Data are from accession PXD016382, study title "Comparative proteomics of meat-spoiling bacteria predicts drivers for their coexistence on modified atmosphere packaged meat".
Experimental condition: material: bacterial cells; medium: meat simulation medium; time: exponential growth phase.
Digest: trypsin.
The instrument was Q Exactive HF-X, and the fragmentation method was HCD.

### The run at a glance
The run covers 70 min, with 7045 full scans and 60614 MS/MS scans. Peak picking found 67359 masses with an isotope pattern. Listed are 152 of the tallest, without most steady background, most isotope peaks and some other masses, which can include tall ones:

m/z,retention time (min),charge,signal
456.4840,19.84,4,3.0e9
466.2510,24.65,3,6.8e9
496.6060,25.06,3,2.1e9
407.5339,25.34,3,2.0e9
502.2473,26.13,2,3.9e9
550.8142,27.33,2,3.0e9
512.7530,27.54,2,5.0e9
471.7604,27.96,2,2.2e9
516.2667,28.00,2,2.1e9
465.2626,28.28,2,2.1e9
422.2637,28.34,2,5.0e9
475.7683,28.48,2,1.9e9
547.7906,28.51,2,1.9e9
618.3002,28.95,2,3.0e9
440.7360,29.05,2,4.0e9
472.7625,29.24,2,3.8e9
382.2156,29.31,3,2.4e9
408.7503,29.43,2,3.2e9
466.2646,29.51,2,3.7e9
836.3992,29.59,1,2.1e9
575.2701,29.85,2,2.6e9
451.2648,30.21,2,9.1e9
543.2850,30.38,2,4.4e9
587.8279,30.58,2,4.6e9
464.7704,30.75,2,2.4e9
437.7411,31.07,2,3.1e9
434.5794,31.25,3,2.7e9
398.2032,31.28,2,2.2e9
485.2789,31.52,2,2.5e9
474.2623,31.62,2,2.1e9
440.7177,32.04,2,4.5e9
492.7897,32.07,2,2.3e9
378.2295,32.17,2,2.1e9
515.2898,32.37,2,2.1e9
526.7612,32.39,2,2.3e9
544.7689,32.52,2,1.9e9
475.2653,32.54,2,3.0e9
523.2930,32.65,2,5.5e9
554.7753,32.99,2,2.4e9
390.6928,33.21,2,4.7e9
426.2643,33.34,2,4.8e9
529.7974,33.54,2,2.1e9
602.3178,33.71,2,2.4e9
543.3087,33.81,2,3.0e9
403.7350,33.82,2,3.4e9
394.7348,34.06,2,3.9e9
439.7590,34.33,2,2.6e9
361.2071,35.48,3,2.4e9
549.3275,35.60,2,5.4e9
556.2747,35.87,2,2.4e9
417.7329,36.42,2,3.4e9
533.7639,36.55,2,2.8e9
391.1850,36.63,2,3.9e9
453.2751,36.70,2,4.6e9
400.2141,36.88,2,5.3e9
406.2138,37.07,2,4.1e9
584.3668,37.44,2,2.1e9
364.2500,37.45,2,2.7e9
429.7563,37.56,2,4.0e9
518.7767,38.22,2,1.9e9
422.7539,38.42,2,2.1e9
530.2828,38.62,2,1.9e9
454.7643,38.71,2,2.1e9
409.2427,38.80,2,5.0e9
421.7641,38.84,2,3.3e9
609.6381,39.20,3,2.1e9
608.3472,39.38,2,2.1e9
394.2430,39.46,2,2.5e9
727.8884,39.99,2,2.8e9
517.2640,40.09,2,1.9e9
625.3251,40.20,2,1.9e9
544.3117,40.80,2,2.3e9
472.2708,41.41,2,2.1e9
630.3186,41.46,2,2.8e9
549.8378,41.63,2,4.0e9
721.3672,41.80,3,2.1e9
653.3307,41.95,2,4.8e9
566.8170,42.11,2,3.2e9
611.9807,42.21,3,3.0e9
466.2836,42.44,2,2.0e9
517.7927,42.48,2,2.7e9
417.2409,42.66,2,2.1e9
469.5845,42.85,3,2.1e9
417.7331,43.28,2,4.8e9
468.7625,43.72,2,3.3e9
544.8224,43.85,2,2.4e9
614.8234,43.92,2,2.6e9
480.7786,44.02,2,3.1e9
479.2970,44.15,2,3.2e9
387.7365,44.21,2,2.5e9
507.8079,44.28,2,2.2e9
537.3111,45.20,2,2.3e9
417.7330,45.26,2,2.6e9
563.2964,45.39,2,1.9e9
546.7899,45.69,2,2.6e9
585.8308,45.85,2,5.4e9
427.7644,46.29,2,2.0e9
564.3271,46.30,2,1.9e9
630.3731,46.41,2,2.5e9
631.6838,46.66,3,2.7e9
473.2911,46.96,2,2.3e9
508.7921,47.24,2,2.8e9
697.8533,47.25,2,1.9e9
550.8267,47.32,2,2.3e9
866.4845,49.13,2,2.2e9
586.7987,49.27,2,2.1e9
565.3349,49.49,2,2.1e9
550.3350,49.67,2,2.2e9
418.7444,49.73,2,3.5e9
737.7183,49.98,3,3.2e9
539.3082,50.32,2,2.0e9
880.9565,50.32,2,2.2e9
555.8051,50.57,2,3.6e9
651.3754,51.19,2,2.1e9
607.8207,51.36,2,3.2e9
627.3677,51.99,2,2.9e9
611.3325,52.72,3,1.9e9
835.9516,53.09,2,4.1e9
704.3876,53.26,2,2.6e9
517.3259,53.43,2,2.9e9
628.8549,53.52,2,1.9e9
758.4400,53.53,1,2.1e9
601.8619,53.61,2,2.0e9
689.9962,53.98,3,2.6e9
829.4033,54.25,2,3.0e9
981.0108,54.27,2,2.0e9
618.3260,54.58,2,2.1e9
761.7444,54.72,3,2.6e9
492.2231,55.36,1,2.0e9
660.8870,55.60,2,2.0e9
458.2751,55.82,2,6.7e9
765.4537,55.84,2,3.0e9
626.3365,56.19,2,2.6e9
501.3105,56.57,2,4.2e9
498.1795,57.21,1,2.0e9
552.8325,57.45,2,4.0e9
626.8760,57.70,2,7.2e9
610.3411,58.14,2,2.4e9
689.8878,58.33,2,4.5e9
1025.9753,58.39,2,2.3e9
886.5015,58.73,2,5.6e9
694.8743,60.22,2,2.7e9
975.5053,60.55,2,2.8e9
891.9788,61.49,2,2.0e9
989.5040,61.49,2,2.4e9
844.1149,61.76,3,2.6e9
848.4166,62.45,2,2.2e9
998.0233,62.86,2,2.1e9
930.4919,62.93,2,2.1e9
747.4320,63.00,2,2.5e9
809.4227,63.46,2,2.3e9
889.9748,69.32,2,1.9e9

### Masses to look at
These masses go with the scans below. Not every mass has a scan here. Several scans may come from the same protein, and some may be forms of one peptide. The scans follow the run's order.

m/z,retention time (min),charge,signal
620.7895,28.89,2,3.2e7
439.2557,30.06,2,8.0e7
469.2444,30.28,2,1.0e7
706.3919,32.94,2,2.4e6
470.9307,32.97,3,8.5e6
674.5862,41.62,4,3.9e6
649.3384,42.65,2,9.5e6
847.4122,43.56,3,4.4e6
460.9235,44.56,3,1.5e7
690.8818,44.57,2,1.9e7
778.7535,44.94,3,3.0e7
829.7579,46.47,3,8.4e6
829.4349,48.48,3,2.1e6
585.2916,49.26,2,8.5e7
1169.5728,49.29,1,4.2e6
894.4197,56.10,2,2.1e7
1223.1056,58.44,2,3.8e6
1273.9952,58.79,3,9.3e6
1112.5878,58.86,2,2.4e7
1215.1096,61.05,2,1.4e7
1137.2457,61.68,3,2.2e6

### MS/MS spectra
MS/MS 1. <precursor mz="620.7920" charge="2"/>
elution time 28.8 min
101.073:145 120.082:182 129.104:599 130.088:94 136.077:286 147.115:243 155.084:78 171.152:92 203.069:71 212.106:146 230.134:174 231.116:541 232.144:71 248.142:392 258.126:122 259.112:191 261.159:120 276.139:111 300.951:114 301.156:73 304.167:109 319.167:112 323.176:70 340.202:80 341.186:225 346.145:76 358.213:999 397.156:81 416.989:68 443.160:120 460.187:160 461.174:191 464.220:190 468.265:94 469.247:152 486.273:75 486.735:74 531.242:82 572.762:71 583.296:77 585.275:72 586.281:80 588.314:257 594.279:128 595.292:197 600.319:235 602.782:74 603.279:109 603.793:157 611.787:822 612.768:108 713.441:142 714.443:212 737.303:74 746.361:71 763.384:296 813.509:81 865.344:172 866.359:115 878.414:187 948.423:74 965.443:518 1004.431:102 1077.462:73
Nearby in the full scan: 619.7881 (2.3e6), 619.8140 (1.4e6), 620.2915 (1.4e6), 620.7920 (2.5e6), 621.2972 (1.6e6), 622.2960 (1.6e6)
Peak annotations: 101.07 [a1], 120.08 [imm F], 129.10 [y1-H2O], 130.09 [y1-NH3], 136.08 [imm Y], 147.12 [y1], 203.07 [int(SD)], 212.11 [int(PN)], 248.14 [a2], 258.13 [b2-H2O], 259.11 [b2-NH3], 261.16 [y2], 276.14 [b2], 340.20 [y3-H2O], 341.19 [y3-NH3], 346.15 [b3-NH3], 358.21 [y3], 460.19 [b4-H2O], 461.17 [b4-NH3], 468.27 [y4-H2O], 469.25 [y4-NH3], 486.27 [y4], 583.30 [y5-NH3], 600.32 [y5], 611.79 [precursor-H2O 2+], 737.30 [b6-H2O], 746.36 [y6-NH3], 763.38 [y6], 878.41 [y7], 948.42 [y8-NH3], 965.44 [y8]
Rank 1: QFSDYNQPNK
Assignment confidence: 0.99
From: Lipoprotein (C122C_1401, A0A9Q3SU76)

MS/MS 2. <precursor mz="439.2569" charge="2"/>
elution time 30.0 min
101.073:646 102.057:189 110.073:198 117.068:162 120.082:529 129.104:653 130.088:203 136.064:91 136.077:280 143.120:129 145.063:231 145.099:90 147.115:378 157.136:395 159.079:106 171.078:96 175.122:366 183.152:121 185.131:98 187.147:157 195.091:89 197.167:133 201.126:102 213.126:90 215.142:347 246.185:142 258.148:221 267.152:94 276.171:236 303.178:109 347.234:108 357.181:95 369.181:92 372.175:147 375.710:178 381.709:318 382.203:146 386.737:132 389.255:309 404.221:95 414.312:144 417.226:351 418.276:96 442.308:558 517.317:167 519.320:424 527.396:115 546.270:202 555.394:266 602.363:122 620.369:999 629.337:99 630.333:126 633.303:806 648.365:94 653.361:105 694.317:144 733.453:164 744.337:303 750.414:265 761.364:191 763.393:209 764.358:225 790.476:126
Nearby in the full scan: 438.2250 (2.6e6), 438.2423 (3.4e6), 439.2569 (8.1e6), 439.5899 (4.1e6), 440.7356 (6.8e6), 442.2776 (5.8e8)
Peak annotations: 117.07 [a2], 129.10 [y1-H2O], 130.09 [y1-NH3], 145.06 [b2], 147.12 [y1], 201.13 [y4-NH3 2+], 246.19 [y2], 258.15 [b3], 347.23 [y3], 386.74 [y8-H2O 2+], 418.28 [y4], 519.32 [y5], 602.36 [y6-H2O], 620.37 [y6], 733.45 [y7], 790.48 [y8]
Rank 1: SGLTTATVK
Assignment confidence: 0.90
From: Lipoprotein (C122C_1401, A0A9Q3SU76)

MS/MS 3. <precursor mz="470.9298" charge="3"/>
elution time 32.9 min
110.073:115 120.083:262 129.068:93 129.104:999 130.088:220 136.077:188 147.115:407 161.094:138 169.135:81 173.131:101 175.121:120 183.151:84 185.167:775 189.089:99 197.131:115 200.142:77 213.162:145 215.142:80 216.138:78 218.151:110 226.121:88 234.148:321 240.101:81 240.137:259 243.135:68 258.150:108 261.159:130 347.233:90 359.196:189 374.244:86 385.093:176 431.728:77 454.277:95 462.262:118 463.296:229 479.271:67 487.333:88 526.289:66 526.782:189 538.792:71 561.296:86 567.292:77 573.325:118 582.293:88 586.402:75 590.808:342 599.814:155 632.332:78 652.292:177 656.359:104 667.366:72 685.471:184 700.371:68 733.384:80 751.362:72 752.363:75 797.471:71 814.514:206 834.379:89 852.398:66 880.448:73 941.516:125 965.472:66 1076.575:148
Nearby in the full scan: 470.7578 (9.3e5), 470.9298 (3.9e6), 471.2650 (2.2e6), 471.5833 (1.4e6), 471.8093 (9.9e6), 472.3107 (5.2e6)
Peak annotations: 110.07 [imm H], 129.10 [y1-H2O], 130.09 [y1-NH3], 147.12 [y1], 185.17 [a2], 213.16 [b2], 216.14 [y2-H2O], 234.15 [y2], 347.23 [y3], 526.29 [y10-H2O 2+], 526.78 [y10-NH3 2+], 590.81 [y11-H2O 2+], 599.81 [y11 2+], 656.36 [y12 2+], 941.52 [y9]
Rank 1: VIEQGSHEALLSK
Assignment confidence: 0.99
From: ABC transporter ATP-binding protein (C122C_0973, A0A9Q3XTC2)
Probably mixed in: KEVVLLNK (2+, m/z 471.81): 258.15 [b2], 261.16 [y2], 374.24 [y3], 487.33 [y4], 586.40 [y5], 685.47 [y6], 814.51 [y7]

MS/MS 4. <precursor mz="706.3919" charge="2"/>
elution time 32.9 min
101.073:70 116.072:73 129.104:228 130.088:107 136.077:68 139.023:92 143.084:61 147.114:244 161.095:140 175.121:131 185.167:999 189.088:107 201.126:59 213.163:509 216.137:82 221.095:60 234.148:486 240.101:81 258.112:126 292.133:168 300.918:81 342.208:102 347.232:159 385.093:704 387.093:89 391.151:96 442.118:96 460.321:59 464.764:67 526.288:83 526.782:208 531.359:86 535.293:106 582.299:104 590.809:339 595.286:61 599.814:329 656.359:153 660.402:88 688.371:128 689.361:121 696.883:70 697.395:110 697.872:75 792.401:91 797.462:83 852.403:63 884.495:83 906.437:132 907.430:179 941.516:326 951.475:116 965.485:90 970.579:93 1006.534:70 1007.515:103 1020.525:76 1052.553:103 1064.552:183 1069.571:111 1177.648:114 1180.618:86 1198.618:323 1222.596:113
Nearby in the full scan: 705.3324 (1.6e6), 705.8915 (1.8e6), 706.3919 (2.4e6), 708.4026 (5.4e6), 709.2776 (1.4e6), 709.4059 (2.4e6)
Peak annotations: 101.07 [imm Q], 129.10 [y1-H2O], 130.09 [y1-NH3], 147.11 [y1], 185.17 [a2], 201.13 [int(LS)], 213.16 [b2], 216.14 [y2-H2O], 234.15 [y2], 240.10 [int(EQ-H2O)], 258.11 [int(EQ)], 342.21 [b3], 347.23 [y3], 460.32 [y4], 526.29 [y10-H2O 2+], 526.78 [y10-NH3 2+], 531.36 [y5], 535.29 [y10 2+], 590.81 [y11-H2O 2+], 599.81 [y11 2+], 656.36 [y12 2+], 660.40 [y6], 696.88 [precursor-H2O 2+], 797.46 [y7], 884.50 [y8], 941.52 [y9], 951.48 [b9], 1052.55 [y10-NH3], 1064.55 [b10], 1069.57 [y10], 1177.65 [b11], 1180.62 [y11-H2O], 1198.62 [y11]
Rank 1: VIEQGSHEALLSK as its M+1 isotope
Assignment confidence: 0.99
From: ABC transporter ATP-binding protein (C122C_0973, A0A9Q3XTC2)

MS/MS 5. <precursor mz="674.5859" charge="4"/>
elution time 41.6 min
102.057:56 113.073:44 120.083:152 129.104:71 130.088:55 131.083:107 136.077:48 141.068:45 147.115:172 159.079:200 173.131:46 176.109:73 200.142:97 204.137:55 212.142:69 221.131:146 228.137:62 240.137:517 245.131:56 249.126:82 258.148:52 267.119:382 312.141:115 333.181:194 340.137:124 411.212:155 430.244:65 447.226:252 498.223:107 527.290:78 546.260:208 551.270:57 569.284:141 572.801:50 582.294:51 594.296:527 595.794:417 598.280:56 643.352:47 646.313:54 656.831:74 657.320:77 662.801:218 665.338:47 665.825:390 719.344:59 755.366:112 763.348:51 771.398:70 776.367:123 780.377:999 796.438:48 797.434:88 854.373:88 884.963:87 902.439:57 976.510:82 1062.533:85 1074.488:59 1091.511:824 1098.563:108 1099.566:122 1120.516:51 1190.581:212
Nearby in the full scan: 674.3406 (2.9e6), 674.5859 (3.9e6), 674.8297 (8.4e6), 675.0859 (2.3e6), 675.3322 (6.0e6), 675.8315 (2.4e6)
Peak annotations: 102.06 [imm E], 129.10 [y1-H2O], 130.09 [y1-NH3], 147.12 [y1], 572.80 [y11 2+], 598.28 [b10 2+], 662.80 [b11 2+], 719.34 [b12 2+], 776.37 [b13 2+], 780.38 [y21 3+], 976.51 [y9]
Rank 1: RLSDVHDQDEEINPADGQELSSIK
Assignment confidence: 0.90
From: ABC transporter ATP-binding protein (C122C_0973, A0A9Q3XTC2)

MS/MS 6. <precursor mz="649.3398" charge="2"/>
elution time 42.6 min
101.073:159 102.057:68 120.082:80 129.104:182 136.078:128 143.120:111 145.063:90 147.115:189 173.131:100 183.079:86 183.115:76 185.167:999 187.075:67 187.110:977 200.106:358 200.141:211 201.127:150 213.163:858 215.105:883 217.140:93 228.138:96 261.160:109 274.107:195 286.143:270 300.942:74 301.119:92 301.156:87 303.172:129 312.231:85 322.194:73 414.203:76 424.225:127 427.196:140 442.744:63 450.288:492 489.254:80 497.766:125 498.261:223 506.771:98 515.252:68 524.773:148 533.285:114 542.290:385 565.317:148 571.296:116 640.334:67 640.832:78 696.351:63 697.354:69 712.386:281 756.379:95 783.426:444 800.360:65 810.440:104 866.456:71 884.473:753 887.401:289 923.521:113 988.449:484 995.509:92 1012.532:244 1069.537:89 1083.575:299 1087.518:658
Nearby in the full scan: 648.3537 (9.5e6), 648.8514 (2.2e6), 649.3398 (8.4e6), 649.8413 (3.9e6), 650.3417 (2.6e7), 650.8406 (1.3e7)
Peak annotations: 101.07 [imm Q], 120.08 [imm F], 129.10 [y1-H2O], 147.12 [y1], 187.11 [a2], 200.11 [int(AQ)], 215.11 [b2], 286.14 [b3], 301.16 [int(AQT)], 414.20 [b4], 442.74 [y7 2+], 450.29 [y3], 497.77 [y8-H2O 2+], 498.26 [y8-NH3 2+], 506.77 [y8 2+], 515.25 [b5], 533.29 [y9-H2O 2+], 542.29 [y9 2+], 565.32 [y4], 640.33 [precursor-H2O 2+], 640.83 [precursor-NH3 2+], 712.39 [y5], 783.43 [y6], 866.46 [y7-H2O], 884.47 [y7], 995.51 [y8-NH3], 1012.53 [y8], 1083.58 [y9]
Rank 1: DVAQTAFDFRK
Assignment confidence: 0.99
From: Maltose epimerase (KIJ12_09380, A0A9Q3T0C1)

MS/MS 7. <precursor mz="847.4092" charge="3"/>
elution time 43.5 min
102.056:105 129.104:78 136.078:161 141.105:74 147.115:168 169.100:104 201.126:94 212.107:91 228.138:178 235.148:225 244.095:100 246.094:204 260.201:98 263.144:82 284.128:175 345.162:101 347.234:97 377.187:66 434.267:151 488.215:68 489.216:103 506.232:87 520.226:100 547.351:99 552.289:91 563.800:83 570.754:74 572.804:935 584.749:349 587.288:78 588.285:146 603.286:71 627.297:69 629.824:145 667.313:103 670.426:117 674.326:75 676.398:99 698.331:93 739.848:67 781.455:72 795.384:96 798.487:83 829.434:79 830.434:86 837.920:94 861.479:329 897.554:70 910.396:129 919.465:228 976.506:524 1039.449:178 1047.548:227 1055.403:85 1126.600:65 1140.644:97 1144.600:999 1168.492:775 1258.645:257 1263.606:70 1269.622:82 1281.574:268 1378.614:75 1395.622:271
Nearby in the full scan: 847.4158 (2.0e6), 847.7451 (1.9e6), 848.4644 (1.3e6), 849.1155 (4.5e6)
Peak annotations: 102.06 [imm E], 129.10 [y1-H2O], 141.11 [int(PA-CO)], 147.12 [y1], 169.10 [int(PA)], 201.13 [b2], 212.11 [int(NP)], 228.14 [int(IN)], 244.10 [int(DQ)], 260.20 [y2], 284.13 [int(PAD)], 347.23 [y3], 434.27 [y4], 520.23 [b9 2+], 547.35 [y5], 552.29 [b5], 563.80 [y11-H2O 2+], 572.80 [y11 2+], 584.75 [b10 2+], 629.82 [y12 2+], 667.31 [b6], 676.40 [y6], 861.48 [y8], 910.40 [b8], 976.51 [y9], 1039.45 [b9], 1047.55 [y10], 1126.60 [y11-H2O], 1144.60 [y11], 1168.49 [b10], 1258.65 [y12], 1281.57 [b11], 1395.62 [b12]
Rank 1: LSDVHDQDEEINPADGQELSSIK as its M+1 isotope
Assignment confidence: 0.99
From: ABC transporter ATP-binding protein (C122C_0973, A0A9Q3XTC2)

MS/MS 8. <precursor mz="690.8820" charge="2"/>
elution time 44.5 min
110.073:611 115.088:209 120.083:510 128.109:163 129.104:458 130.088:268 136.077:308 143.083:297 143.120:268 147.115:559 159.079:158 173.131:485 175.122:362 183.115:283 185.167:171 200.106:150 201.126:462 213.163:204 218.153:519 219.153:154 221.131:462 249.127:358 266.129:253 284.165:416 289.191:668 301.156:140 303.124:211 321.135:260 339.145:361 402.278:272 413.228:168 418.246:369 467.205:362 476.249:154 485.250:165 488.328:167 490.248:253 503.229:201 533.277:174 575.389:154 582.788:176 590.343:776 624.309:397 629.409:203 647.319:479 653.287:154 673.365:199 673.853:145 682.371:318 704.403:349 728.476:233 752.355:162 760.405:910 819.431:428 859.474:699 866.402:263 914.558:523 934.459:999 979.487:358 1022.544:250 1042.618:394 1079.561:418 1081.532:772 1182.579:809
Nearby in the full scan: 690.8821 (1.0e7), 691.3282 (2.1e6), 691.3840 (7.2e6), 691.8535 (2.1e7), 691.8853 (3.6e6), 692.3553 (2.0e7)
Peak annotations: 110.07 [imm H], 129.10 [y1-H2O], 130.09 [y1-NH3], 147.12 [y1], 201.13 [y2-NH3], 218.15 [y2], 289.19 [y3], 321.14 [b3-H2O], 339.15 [b3], 402.28 [y4], 467.21 [b4], 490.25 [b8 2+], 590.34 [y10 2+], 629.41 [y6], 653.29 [b5], 682.37 [precursor-NH3 2+], 728.48 [y7], 752.36 [b6], 866.40 [b7], 914.56 [y8], 979.49 [b8], 1042.62 [y9]
Rank 1: NSHQWVNIIAAK
Assignment confidence: 0.99
From: Lipoprotein (C122C_1401, A0A9Q3SU76)

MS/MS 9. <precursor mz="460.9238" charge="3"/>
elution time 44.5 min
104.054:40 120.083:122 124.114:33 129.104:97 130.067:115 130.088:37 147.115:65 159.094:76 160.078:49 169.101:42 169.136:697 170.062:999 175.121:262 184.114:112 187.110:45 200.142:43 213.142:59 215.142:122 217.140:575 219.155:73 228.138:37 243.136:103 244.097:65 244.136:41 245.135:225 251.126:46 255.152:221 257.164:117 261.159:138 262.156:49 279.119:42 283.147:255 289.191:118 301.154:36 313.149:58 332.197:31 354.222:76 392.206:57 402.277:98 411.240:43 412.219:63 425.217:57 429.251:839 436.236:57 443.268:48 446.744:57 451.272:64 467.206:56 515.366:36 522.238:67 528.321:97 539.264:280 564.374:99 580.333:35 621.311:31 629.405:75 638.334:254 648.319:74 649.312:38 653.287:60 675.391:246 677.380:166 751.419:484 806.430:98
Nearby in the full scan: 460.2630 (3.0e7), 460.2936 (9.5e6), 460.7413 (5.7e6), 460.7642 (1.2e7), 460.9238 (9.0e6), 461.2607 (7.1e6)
The same neutral mass as scan 8, at another charge and at about the same time. Recurring here: scan 8's b4, b5, y1, y3, y4 and y6.
Peak annotations: 129.10 [y1-H2O], 130.09 [y1-NH3], 147.12 [y1], 159.09 [imm W], 200.14 [y2-H2O], 289.19 [y3], 402.28 [y4], 467.21 [b4], 515.37 [y5], 629.41 [y6], 653.29 [b5]
Rank 1: NSHQWVNIIAAK
Assignment confidence: 0.90
From: Lipoprotein (C122C_1401, A0A9Q3SU76)

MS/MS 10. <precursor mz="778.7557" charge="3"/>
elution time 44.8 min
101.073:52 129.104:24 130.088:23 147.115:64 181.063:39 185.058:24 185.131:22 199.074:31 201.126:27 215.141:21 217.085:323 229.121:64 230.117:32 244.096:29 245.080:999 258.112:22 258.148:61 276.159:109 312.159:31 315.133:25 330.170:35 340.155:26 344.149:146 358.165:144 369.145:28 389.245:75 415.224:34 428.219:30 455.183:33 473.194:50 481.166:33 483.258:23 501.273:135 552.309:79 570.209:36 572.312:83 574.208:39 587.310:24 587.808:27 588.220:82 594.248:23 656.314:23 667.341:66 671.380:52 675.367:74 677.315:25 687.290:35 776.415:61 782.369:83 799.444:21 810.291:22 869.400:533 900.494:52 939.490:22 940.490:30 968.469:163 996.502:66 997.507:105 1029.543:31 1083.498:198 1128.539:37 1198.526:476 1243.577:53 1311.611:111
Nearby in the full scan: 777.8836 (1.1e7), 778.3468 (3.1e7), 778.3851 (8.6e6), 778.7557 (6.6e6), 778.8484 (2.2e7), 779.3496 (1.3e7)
Peak annotations: 101.07 [a1], 129.10 [y1-H2O], 130.09 [y1-NH3], 147.12 [y1], 230.12 [a2], 258.11 [b2], 258.15 [y2-H2O], 276.16 [y2], 330.17 [y3-NH3], 369.15 [b3-NH3], 483.26 [y5-H2O], 501.27 [y5], 572.31 [y6], 587.31 [b11-H2O 2+], 587.81 [b11-NH3 2+], 671.38 [y7], 799.44 [y8], 900.49 [y9], 1029.54 [b20 2+]
Rank 1: QEQLINHGGITLETQVAPGAEK as its M+1 isotope
Assignment confidence: 0.85
From: Maltose epimerase (KIJ12_09380, A0A9Q3T0C1)

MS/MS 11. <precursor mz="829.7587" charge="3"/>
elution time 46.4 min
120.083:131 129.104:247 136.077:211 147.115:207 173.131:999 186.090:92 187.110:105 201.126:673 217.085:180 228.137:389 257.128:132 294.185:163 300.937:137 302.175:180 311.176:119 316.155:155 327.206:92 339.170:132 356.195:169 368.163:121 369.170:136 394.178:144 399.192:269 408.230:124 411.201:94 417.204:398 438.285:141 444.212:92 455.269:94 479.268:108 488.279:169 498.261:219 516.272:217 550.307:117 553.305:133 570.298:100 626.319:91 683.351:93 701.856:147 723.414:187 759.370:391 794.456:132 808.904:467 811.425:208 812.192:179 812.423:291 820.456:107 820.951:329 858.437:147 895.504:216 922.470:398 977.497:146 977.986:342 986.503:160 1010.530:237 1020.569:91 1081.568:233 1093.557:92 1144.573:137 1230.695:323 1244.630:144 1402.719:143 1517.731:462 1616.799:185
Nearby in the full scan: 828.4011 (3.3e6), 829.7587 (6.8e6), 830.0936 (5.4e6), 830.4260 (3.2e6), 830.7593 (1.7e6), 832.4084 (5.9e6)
Peak annotations: 129.10 [y1-H2O], 136.08 [imm Y], 147.12 [y1], 173.13 [a2], 186.09 [int(QG)], 201.13 [b2], 217.09 [int(TD)], 228.14 [int(VQ)], 257.13 [int(QGA)], 302.18 [b3], 316.16 [int(TDV)], 327.21 [int(GAVV)], 356.20 [int(VQGA)], 399.19 [b4-H2O], 417.20 [b4], 444.21 [int(TDVQ)], 488.28 [a5], 498.26 [b5-H2O], 516.27 [b5], 553.31 [y4], 626.32 [b6-H2O], 683.35 [b7-H2O], 701.86 [y13 2+], 723.41 [y6], 759.37 [y14 2+], 794.46 [y7], 808.90 [y15 2+], 858.44 [y16 2+], 895.50 [y8], 922.47 [y18 2+], 977.50 [y19-H2O 2+], 977.99 [y19-NH3 2+], 986.50 [y19 2+], 1010.53 [y9], 1081.57 [y10], 1093.56 [y21 2+], 1244.63 [y11], 1517.73 [y14], 1616.80 [y15]
Rank 1: SLTDVQGAVVN(deam)GTYADTAGLDYKK
Assignment confidence: 0.99
From: Lipoprotein (C122C_1401, A0A9Q3SU76)

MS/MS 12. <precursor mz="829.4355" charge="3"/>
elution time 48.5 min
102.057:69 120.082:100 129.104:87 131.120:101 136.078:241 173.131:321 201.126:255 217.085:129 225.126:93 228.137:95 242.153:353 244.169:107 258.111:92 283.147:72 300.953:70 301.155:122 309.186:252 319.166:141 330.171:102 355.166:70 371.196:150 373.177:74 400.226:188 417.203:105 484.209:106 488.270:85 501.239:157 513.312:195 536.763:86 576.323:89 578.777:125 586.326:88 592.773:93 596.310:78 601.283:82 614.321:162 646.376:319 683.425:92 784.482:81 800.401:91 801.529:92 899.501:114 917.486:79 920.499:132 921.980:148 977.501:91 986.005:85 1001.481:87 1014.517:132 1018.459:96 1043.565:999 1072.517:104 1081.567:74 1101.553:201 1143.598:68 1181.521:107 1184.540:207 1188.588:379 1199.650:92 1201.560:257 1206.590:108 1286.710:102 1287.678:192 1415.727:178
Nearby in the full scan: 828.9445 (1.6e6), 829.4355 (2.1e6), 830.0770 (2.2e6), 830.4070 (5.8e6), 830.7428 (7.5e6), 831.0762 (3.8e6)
Against scan 11, the neutral mass is about 0.97 Da lighter. Recurring here: that scan's b2, b4 and y10. Moved by the same mass, divided by the ion's charge: that scan's y18 2+ to 921.98, y19 2+ to 986.01.
Peak annotations: 129.10 [y1-H2O], 136.08 [imm Y], 173.13 [a2], 201.13 [b2], 417.20 [b4], 921.98 [y18 2+], 977.50 [y19-NH3 2+], 986.01 [y19 2+], 1081.57 [y10]
Rank 1: SLTDVQGAVVNGTYADTAGLDYKK
Assignment confidence: 0.60
From: Lipoprotein (C122C_1401, A0A9Q3SU76), if the peptide is right
Probably mixed in: IQESGVPEQIFNAPK (2+, m/z 828.94): 242.15 [b2], 244.17 [y2], 371.20 [b3], 576.32 [y5], 614.32 [b6], 1043.57 [y9], 1199.65 [y11], 1415.73 [y13]

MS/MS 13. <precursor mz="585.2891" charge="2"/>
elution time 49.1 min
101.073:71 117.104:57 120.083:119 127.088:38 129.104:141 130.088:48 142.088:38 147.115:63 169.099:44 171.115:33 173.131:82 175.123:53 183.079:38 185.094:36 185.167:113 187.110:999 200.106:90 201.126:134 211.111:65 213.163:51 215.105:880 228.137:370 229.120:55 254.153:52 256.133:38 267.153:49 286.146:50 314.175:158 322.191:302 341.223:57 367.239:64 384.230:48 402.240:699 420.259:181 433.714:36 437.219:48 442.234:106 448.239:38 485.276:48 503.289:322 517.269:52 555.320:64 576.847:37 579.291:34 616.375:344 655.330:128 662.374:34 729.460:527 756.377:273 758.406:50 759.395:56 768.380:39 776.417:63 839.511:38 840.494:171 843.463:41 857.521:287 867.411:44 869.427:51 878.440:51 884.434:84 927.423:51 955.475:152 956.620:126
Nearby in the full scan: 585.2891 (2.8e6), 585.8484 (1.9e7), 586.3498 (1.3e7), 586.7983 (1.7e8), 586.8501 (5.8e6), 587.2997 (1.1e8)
Compared with scan 6, the neutral mass is about 128.10 Da lighter. Shared peaks include scan 6's b2 and b3. Moved by the same mass: scan 6's y3 to 322.19 (y2 here), y4 to 437.22 (y3 here), y6 to 655.33 (y5 here), y7 to 756.38 (y6 here), y8 to 884.43 (y7 here).
Peak annotations: 101.07 [imm Q], 120.08 [imm F], 175.12 [y1], 187.11 [a2], 215.11 [b2], 286.15 [b3], 322.19 [y2], 433.71 [y7-H2O 2+], 437.22 [y3], 655.33 [y5], 756.38 [y6], 867.41 [y7-NH3], 884.43 [y7], 955.48 [y8]
Rank 1: DVAQTAFDFR
Assignment confidence: 0.99
From: Maltose epimerase (KIJ12_09380, A0A9Q3T0C1)
Probably mixed in: DVVQLITPGTK (2+, m/z 585.85): 147.12 [y1], 314.18 [b3], 402.24 [y4], 442.23 [b4], 503.29 [y5], 555.32 [b5], 616.38 [y6], 729.46 [y7], 857.52 [y8]

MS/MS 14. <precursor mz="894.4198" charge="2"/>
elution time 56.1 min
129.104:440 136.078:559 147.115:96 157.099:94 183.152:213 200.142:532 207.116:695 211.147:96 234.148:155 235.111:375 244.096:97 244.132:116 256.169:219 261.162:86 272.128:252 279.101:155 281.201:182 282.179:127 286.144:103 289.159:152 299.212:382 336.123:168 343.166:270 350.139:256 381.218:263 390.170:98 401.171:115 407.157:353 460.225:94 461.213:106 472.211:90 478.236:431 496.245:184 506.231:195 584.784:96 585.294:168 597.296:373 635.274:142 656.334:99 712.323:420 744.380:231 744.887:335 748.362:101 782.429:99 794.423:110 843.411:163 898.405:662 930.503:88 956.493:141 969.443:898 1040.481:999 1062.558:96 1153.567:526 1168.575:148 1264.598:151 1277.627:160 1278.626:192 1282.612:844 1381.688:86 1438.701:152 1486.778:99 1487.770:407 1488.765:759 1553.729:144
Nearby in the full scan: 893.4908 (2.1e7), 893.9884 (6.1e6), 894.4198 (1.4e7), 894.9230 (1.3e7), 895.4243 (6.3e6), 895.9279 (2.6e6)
Peak annotations: 129.10 [y1-H2O], 136.08 [imm Y], 147.12 [y1], 157.10 [int(GV)], 207.12 [a2], 234.15 [y2], 235.11 [b2], 256.17 [int(LAA)], 272.13 [int(DGV)], 279.10 [int(YD)], 286.14 [int(GVE)], 336.12 [int(YDG)], 350.14 [b3], 381.22 [y3], 401.17 [int(DGVE)], 407.16 [b4], 478.24 [y4-H2O], 496.25 [y4], 506.23 [b5], 597.30 [y5], 635.27 [b6], 712.32 [y6], 748.36 [b7], 898.41 [y7], 969.44 [y8], 1040.48 [y9], 1153.57 [y10], 1264.60 [y11-H2O], 1282.61 [y11], 1381.69 [y12], 1438.70 [y13], 1553.73 [y14]
Rank 1: AYDGVELAAWDTDFSK
Assignment confidence: 0.99
From: Lipoprotein (C122C_1401, A0A9Q3SU76)

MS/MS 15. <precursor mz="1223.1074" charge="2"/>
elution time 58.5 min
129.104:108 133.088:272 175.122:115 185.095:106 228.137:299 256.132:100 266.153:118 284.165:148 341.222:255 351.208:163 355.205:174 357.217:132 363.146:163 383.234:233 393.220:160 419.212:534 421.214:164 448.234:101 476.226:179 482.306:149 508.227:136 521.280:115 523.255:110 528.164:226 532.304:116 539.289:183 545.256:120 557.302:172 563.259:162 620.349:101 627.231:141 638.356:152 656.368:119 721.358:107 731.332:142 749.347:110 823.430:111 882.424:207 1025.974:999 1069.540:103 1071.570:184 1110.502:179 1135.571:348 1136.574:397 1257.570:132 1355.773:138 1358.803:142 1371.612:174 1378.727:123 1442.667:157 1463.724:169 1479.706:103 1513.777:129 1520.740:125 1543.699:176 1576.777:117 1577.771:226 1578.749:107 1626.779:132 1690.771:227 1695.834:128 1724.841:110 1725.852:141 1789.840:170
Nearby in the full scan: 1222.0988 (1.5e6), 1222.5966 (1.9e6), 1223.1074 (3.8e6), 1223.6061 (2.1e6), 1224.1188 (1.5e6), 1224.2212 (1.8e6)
Peak annotations: 175.12 [y1], 185.10 [b2-H2O], 256.13 [b3-H2O], 266.15 [int(PSV-H2O)], 284.17 [int(PSV)], 383.23 [int(PSVV)], 419.21 [y3], 482.31 [int(PSVVV)], 539.29 [b6-H2O], 557.30 [b6], 638.36 [b7-H2O], 656.37 [b7], 1110.50 [y9], 1257.57 [y10], 1371.61 [y11], 1479.71 [y13-CH4SO], 1543.70 [y13], 1626.78 [y14-CH4SO], 1690.77 [y14], 1725.85 [y15-CH4SO], 1789.84 [y15]
Rank 1: TTAPSVVVFTANFGDDYQLPM(ox)R
Assignment confidence: 0.90
From: Maltose epimerase (KIJ12_09380, A0A9Q3T0C1)

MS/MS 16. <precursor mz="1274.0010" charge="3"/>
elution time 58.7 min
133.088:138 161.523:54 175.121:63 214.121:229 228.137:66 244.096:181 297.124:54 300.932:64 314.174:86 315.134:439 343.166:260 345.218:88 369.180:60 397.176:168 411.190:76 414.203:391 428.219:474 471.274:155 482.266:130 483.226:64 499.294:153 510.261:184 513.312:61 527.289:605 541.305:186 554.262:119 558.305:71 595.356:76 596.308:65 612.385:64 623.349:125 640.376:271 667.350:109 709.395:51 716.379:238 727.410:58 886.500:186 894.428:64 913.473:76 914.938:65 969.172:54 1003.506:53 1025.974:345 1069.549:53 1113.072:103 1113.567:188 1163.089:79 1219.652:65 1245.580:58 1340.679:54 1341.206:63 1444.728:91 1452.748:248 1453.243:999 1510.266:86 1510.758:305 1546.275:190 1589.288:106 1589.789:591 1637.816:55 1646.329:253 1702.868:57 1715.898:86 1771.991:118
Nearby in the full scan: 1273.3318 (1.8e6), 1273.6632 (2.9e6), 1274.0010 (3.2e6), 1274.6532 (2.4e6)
Peak annotations: 175.12 [y1], 214.12 [b2], 228.14 [int(LN)], 244.10 [int(NE)], 297.12 [int(NEA-H2O)], 314.17 [int(EAL)], 315.13 [int(NEA)], 343.17 [b3], 397.18 [b4-NH3], 414.20 [b4], 428.22 [int(NEAL)], 471.27 [y4], 499.29 [a5], 510.26 [b5-NH3], 527.29 [b5], 558.31 [y5], 623.35 [b6-NH3], 640.38 [b6], 709.40 [b7-H2O], 716.38 [y7], 727.41 [b7], 913.47 [b9], 1069.55 [y20 2+], 1113.07 [y21 2+], 1113.57 [y21 2+ 13C], 1340.68 [y25 2+], 1444.73 [y27-NH3 2+], 1453.24 [y27 2+], 1510.76 [y28 2+], 1546.28 [y29 2+], 1589.79 [y30 2+], 1637.82 [y31-NH3 2+], 1646.33 [y31 2+], 1702.87 [y32 2+], 1715.90 [y16]
Rank 1: VNEALISADPQN(deam)QLVSGLDHPFLLNQATDSASPQAR as its M+2 isotope
Assignment confidence: 0.65
Alternative assignments: VNEALISADPQNQ(deam)LVSGLDHPFLLNQATDSASPQAR as its M+2 isotope (0.15); VNEALISADPQ(deam)NQLVSGLDHPFLLNQATDSASPQAR as its M+2 isotope (0.05)
From: Maltose epimerase (KIJ12_09380, A0A9Q3T0C1)

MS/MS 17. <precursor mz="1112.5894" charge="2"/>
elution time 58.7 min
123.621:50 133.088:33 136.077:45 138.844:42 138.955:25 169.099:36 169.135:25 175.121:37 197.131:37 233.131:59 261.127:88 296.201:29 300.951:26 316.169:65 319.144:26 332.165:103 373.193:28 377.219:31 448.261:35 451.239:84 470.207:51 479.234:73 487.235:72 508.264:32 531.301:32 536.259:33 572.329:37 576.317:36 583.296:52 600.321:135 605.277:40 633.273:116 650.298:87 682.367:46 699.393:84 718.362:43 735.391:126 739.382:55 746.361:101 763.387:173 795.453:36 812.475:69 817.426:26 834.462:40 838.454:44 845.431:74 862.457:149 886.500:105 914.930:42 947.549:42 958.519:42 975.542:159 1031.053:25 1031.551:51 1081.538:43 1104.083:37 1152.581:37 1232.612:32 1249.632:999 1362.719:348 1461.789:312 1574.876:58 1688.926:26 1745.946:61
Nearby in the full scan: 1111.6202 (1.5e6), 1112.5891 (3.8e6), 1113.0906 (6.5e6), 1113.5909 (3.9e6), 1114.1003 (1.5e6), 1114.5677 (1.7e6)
Peak annotations: 136.08 [imm Y], 169.10 [int(PA)], 175.12 [y1], 233.13 [a2], 261.13 [b2], 316.17 [int(PAF)], 319.14 [int(FGN)], 332.17 [b3], 373.19 [int(PAFG)], 377.22 [y3], 448.26 [y4], 451.24 [a4], 479.23 [b4], 487.24 [int(PAFGN)], 508.26 [a5], 536.26 [b5], 576.32 [y5], 600.32 [int(PAFGNI)], 633.27 [b6-NH3], 650.30 [b6], 735.39 [a7], 739.38 [y6], 746.36 [b7-NH3], 763.39 [b7], 834.46 [a8], 838.45 [y7], 845.43 [b8-NH3], 862.46 [b8], 947.55 [a9], 958.52 [b9-NH3], 975.54 [b9], 1031.05 [y19 2+], 1031.55 [y19 2+ 13C], 1081.54 [y9], 1104.08 [precursor-NH3 2+], 1152.58 [y10], 1232.61 [y11-NH3], 1249.63 [y11], 1362.72 [y12], 1461.79 [y13], 1574.88 [y14], 1688.93 [y15], 1745.95 [y16]
Rank 1: YPAFGNIVLPANEVYQATTR
Assignment confidence: 0.99
From: Maltose epimerase (KIJ12_09380, A0A9Q3T0C1)

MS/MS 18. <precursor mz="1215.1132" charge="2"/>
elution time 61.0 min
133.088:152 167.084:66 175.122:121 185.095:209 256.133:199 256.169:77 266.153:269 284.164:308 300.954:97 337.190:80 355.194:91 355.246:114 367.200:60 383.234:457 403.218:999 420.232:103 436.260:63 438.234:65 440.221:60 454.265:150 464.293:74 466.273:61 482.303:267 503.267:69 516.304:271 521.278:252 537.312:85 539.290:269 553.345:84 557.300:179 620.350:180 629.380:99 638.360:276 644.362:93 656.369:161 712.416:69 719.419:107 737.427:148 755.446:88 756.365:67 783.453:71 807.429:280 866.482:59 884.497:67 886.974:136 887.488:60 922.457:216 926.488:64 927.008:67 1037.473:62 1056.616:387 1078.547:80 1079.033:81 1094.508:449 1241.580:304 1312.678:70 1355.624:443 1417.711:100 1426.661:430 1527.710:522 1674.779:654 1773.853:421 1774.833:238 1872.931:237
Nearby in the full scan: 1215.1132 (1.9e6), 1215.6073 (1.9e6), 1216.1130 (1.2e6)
Against scan 15, the neutral mass is about 15.99 Da lighter. Recurring here: scan 15's b6, b7 and y1. Moved by the same mass: scan 15's y3 to 403.22, y9 to 1094.51, y10 to 1241.58, y11 to 1355.62, y13 to 1527.71.
Peak annotations: 175.12 [y1], 185.10 [b2-H2O], 256.13 [b3-H2O], 266.15 [int(PSV-H2O)], 284.16 [int(PSV)], 383.23 [int(PSVV)], 403.22 [y3], 440.22 [b5-H2O], 482.30 [int(PSVVV)], 516.30 [y4], 539.29 [b6-H2O], 557.30 [b6], 638.36 [b7-H2O], 644.36 [y5], 656.37 [b7], 737.43 [b8-H2O], 755.45 [b8], 807.43 [y6], 884.50 [b9-H2O], 922.46 [y7], 1078.55 [y19 2+], 1094.51 [y9], 1241.58 [y10], 1355.62 [y11], 1426.66 [y12], 1527.71 [y13], 1674.78 [y14], 1773.85 [y15], 1872.93 [y16]
Rank 1: TTAPSVVVFTANFGDDYQLPMR
Assignment confidence: 0.99
From: Maltose epimerase (KIJ12_09380, A0A9Q3T0C1)

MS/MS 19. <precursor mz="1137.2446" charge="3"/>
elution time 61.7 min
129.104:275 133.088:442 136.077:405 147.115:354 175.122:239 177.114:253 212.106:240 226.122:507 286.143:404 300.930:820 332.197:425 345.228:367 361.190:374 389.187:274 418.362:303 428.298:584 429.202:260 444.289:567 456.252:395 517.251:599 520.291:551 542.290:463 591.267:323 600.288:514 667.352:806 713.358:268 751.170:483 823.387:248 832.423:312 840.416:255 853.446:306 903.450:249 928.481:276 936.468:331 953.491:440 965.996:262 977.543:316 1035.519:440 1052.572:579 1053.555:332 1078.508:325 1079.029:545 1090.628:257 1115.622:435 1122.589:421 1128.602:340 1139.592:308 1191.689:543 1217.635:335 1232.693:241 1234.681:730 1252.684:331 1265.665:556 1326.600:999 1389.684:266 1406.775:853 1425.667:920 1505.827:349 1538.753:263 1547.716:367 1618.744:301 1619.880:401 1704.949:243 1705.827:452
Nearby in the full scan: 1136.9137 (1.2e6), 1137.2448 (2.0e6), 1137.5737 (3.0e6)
Peak annotations: 129.10 [y1-H2O], 136.08 [imm Y], 147.12 [y1], 226.12 [int(PAG)], 332.20 [y3], 389.19 [int(PAGY)], 517.25 [int(PAGYQ)], 667.35 [y6], 823.39 [b7-NH3], 840.42 [b7], 853.45 [y8], 936.47 [b8-NH3], 953.49 [b8], 1035.52 [b9-NH3], 1052.57 [b9], 1078.51 [y20 2+], 1122.59 [b10-NH3], 1139.59 [b10], 1234.68 [b11-H2O], 1252.68 [b11], 1326.60 [y12], 1425.67 [y13], 1538.75 [y14]
Rank 1: QANIHEFIVSLPAGYQTIVDDENSVFSTGQK as its M+2 isotope
Assignment confidence: 0.80
Alternative assignments: QANIHEFIVSLPAGYQ(deam)TIVDDENSVFSTGQK as its M+1 isotope (0.10)
From: ABC transporter ATP-binding protein (C122C_0973, A0A9Q3XTC2)

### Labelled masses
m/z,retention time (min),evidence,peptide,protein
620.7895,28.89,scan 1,QFSDYNQPNK,Lipoprotein (A0A9Q3SU76)
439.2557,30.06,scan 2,SGLTTATVK,Lipoprotein (A0A9Q3SU76)
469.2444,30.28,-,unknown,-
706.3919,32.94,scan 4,VIEQGSHEALLSK as its M+1 isotope,ABC transporter ATP-binding protein (A0A9Q3XTC2)
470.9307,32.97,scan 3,VIEQGSHEALLSK,ABC transporter ATP-binding protein (A0A9Q3XTC2)
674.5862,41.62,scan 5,RLSDVHDQDEEINPADGQELSSIK,ABC transporter ATP-binding protein (A0A9Q3XTC2)
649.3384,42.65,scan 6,DVAQTAFDFRK,Maltose epimerase (A0A9Q3T0C1)
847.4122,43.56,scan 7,LSDVHDQDEEINPADGQELSSIK as its M+1 isotope,ABC transporter ATP-binding protein (A0A9Q3XTC2)
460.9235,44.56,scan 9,NSHQWVNIIAAK,Lipoprotein (A0A9Q3SU76)
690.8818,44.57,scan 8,NSHQWVNIIAAK,Lipoprotein (A0A9Q3SU76)
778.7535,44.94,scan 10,QEQLINHGGITLETQVAPGAEK as its M+1 isotope,Maltose epimerase (A0A9Q3T0C1)
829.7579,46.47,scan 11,SLTDVQGAVVN(deam)GTYADTAGLDYKK,Lipoprotein (A0A9Q3SU76)
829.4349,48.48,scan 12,SLTDVQGAVVNGTYADTAGLDYKK (uncertain),"Lipoprotein (A0A9Q3SU76), if the peptide is right"
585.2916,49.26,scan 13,DVAQTAFDFR,Maltose epimerase (A0A9Q3T0C1)
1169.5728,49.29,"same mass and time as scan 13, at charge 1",DVAQTAFDFR,Maltose epimerase (A0A9Q3T0C1)
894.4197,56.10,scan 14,AYDGVELAAWDTDFSK,Lipoprotein (A0A9Q3SU76)
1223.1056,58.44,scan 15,TTAPSVVVFTANFGDDYQLPM(ox)R,Maltose epimerase (A0A9Q3T0C1)
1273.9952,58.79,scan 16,VNEALISADPQN(deam)QLVSGLDHPFLLNQATDSASPQAR as its M+2 isotope (uncertain),Maltose epimerase (A0A9Q3T0C1)
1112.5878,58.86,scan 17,YPAFGNIVLPANEVYQATTR,Maltose epimerase (A0A9Q3T0C1)
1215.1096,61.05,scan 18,TTAPSVVVFTANFGDDYQLPMR,Maltose epimerase (A0A9Q3T0C1)
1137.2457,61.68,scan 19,QANIHEFIVSLPAGYQTIVDDENSVFSTGQK as its M+2 isotope (uncertain),ABC transporter ATP-binding protein (A0A9Q3XTC2)

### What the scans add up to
- Scans 1, 2, 8, 9, 11 and 14: 5 peptides of Lipoprotein (C122C_1401, A0A9Q3SU76). These scans cover residues 72-81, 166-174, 196-219, 229-240 and 268-283 of its 283 residues. Scan 12 may belong here too.
- Scans 3, 4, 5, 7 and 19: 4 peptides of ABC transporter ATP-binding protein (C122C_0973, A0A9Q3XTC2). These scans cover residues 328-351, 466-496 and 566-578 of its 593 residues.
- Scans 6, 10, 13, 15, 16, 17 and 18: 6 peptides of Maltose epimerase (KIJ12_09380, A0A9Q3T0C1). These scans cover residues 214-224, 228-263 and 277-340 of its 345 residues.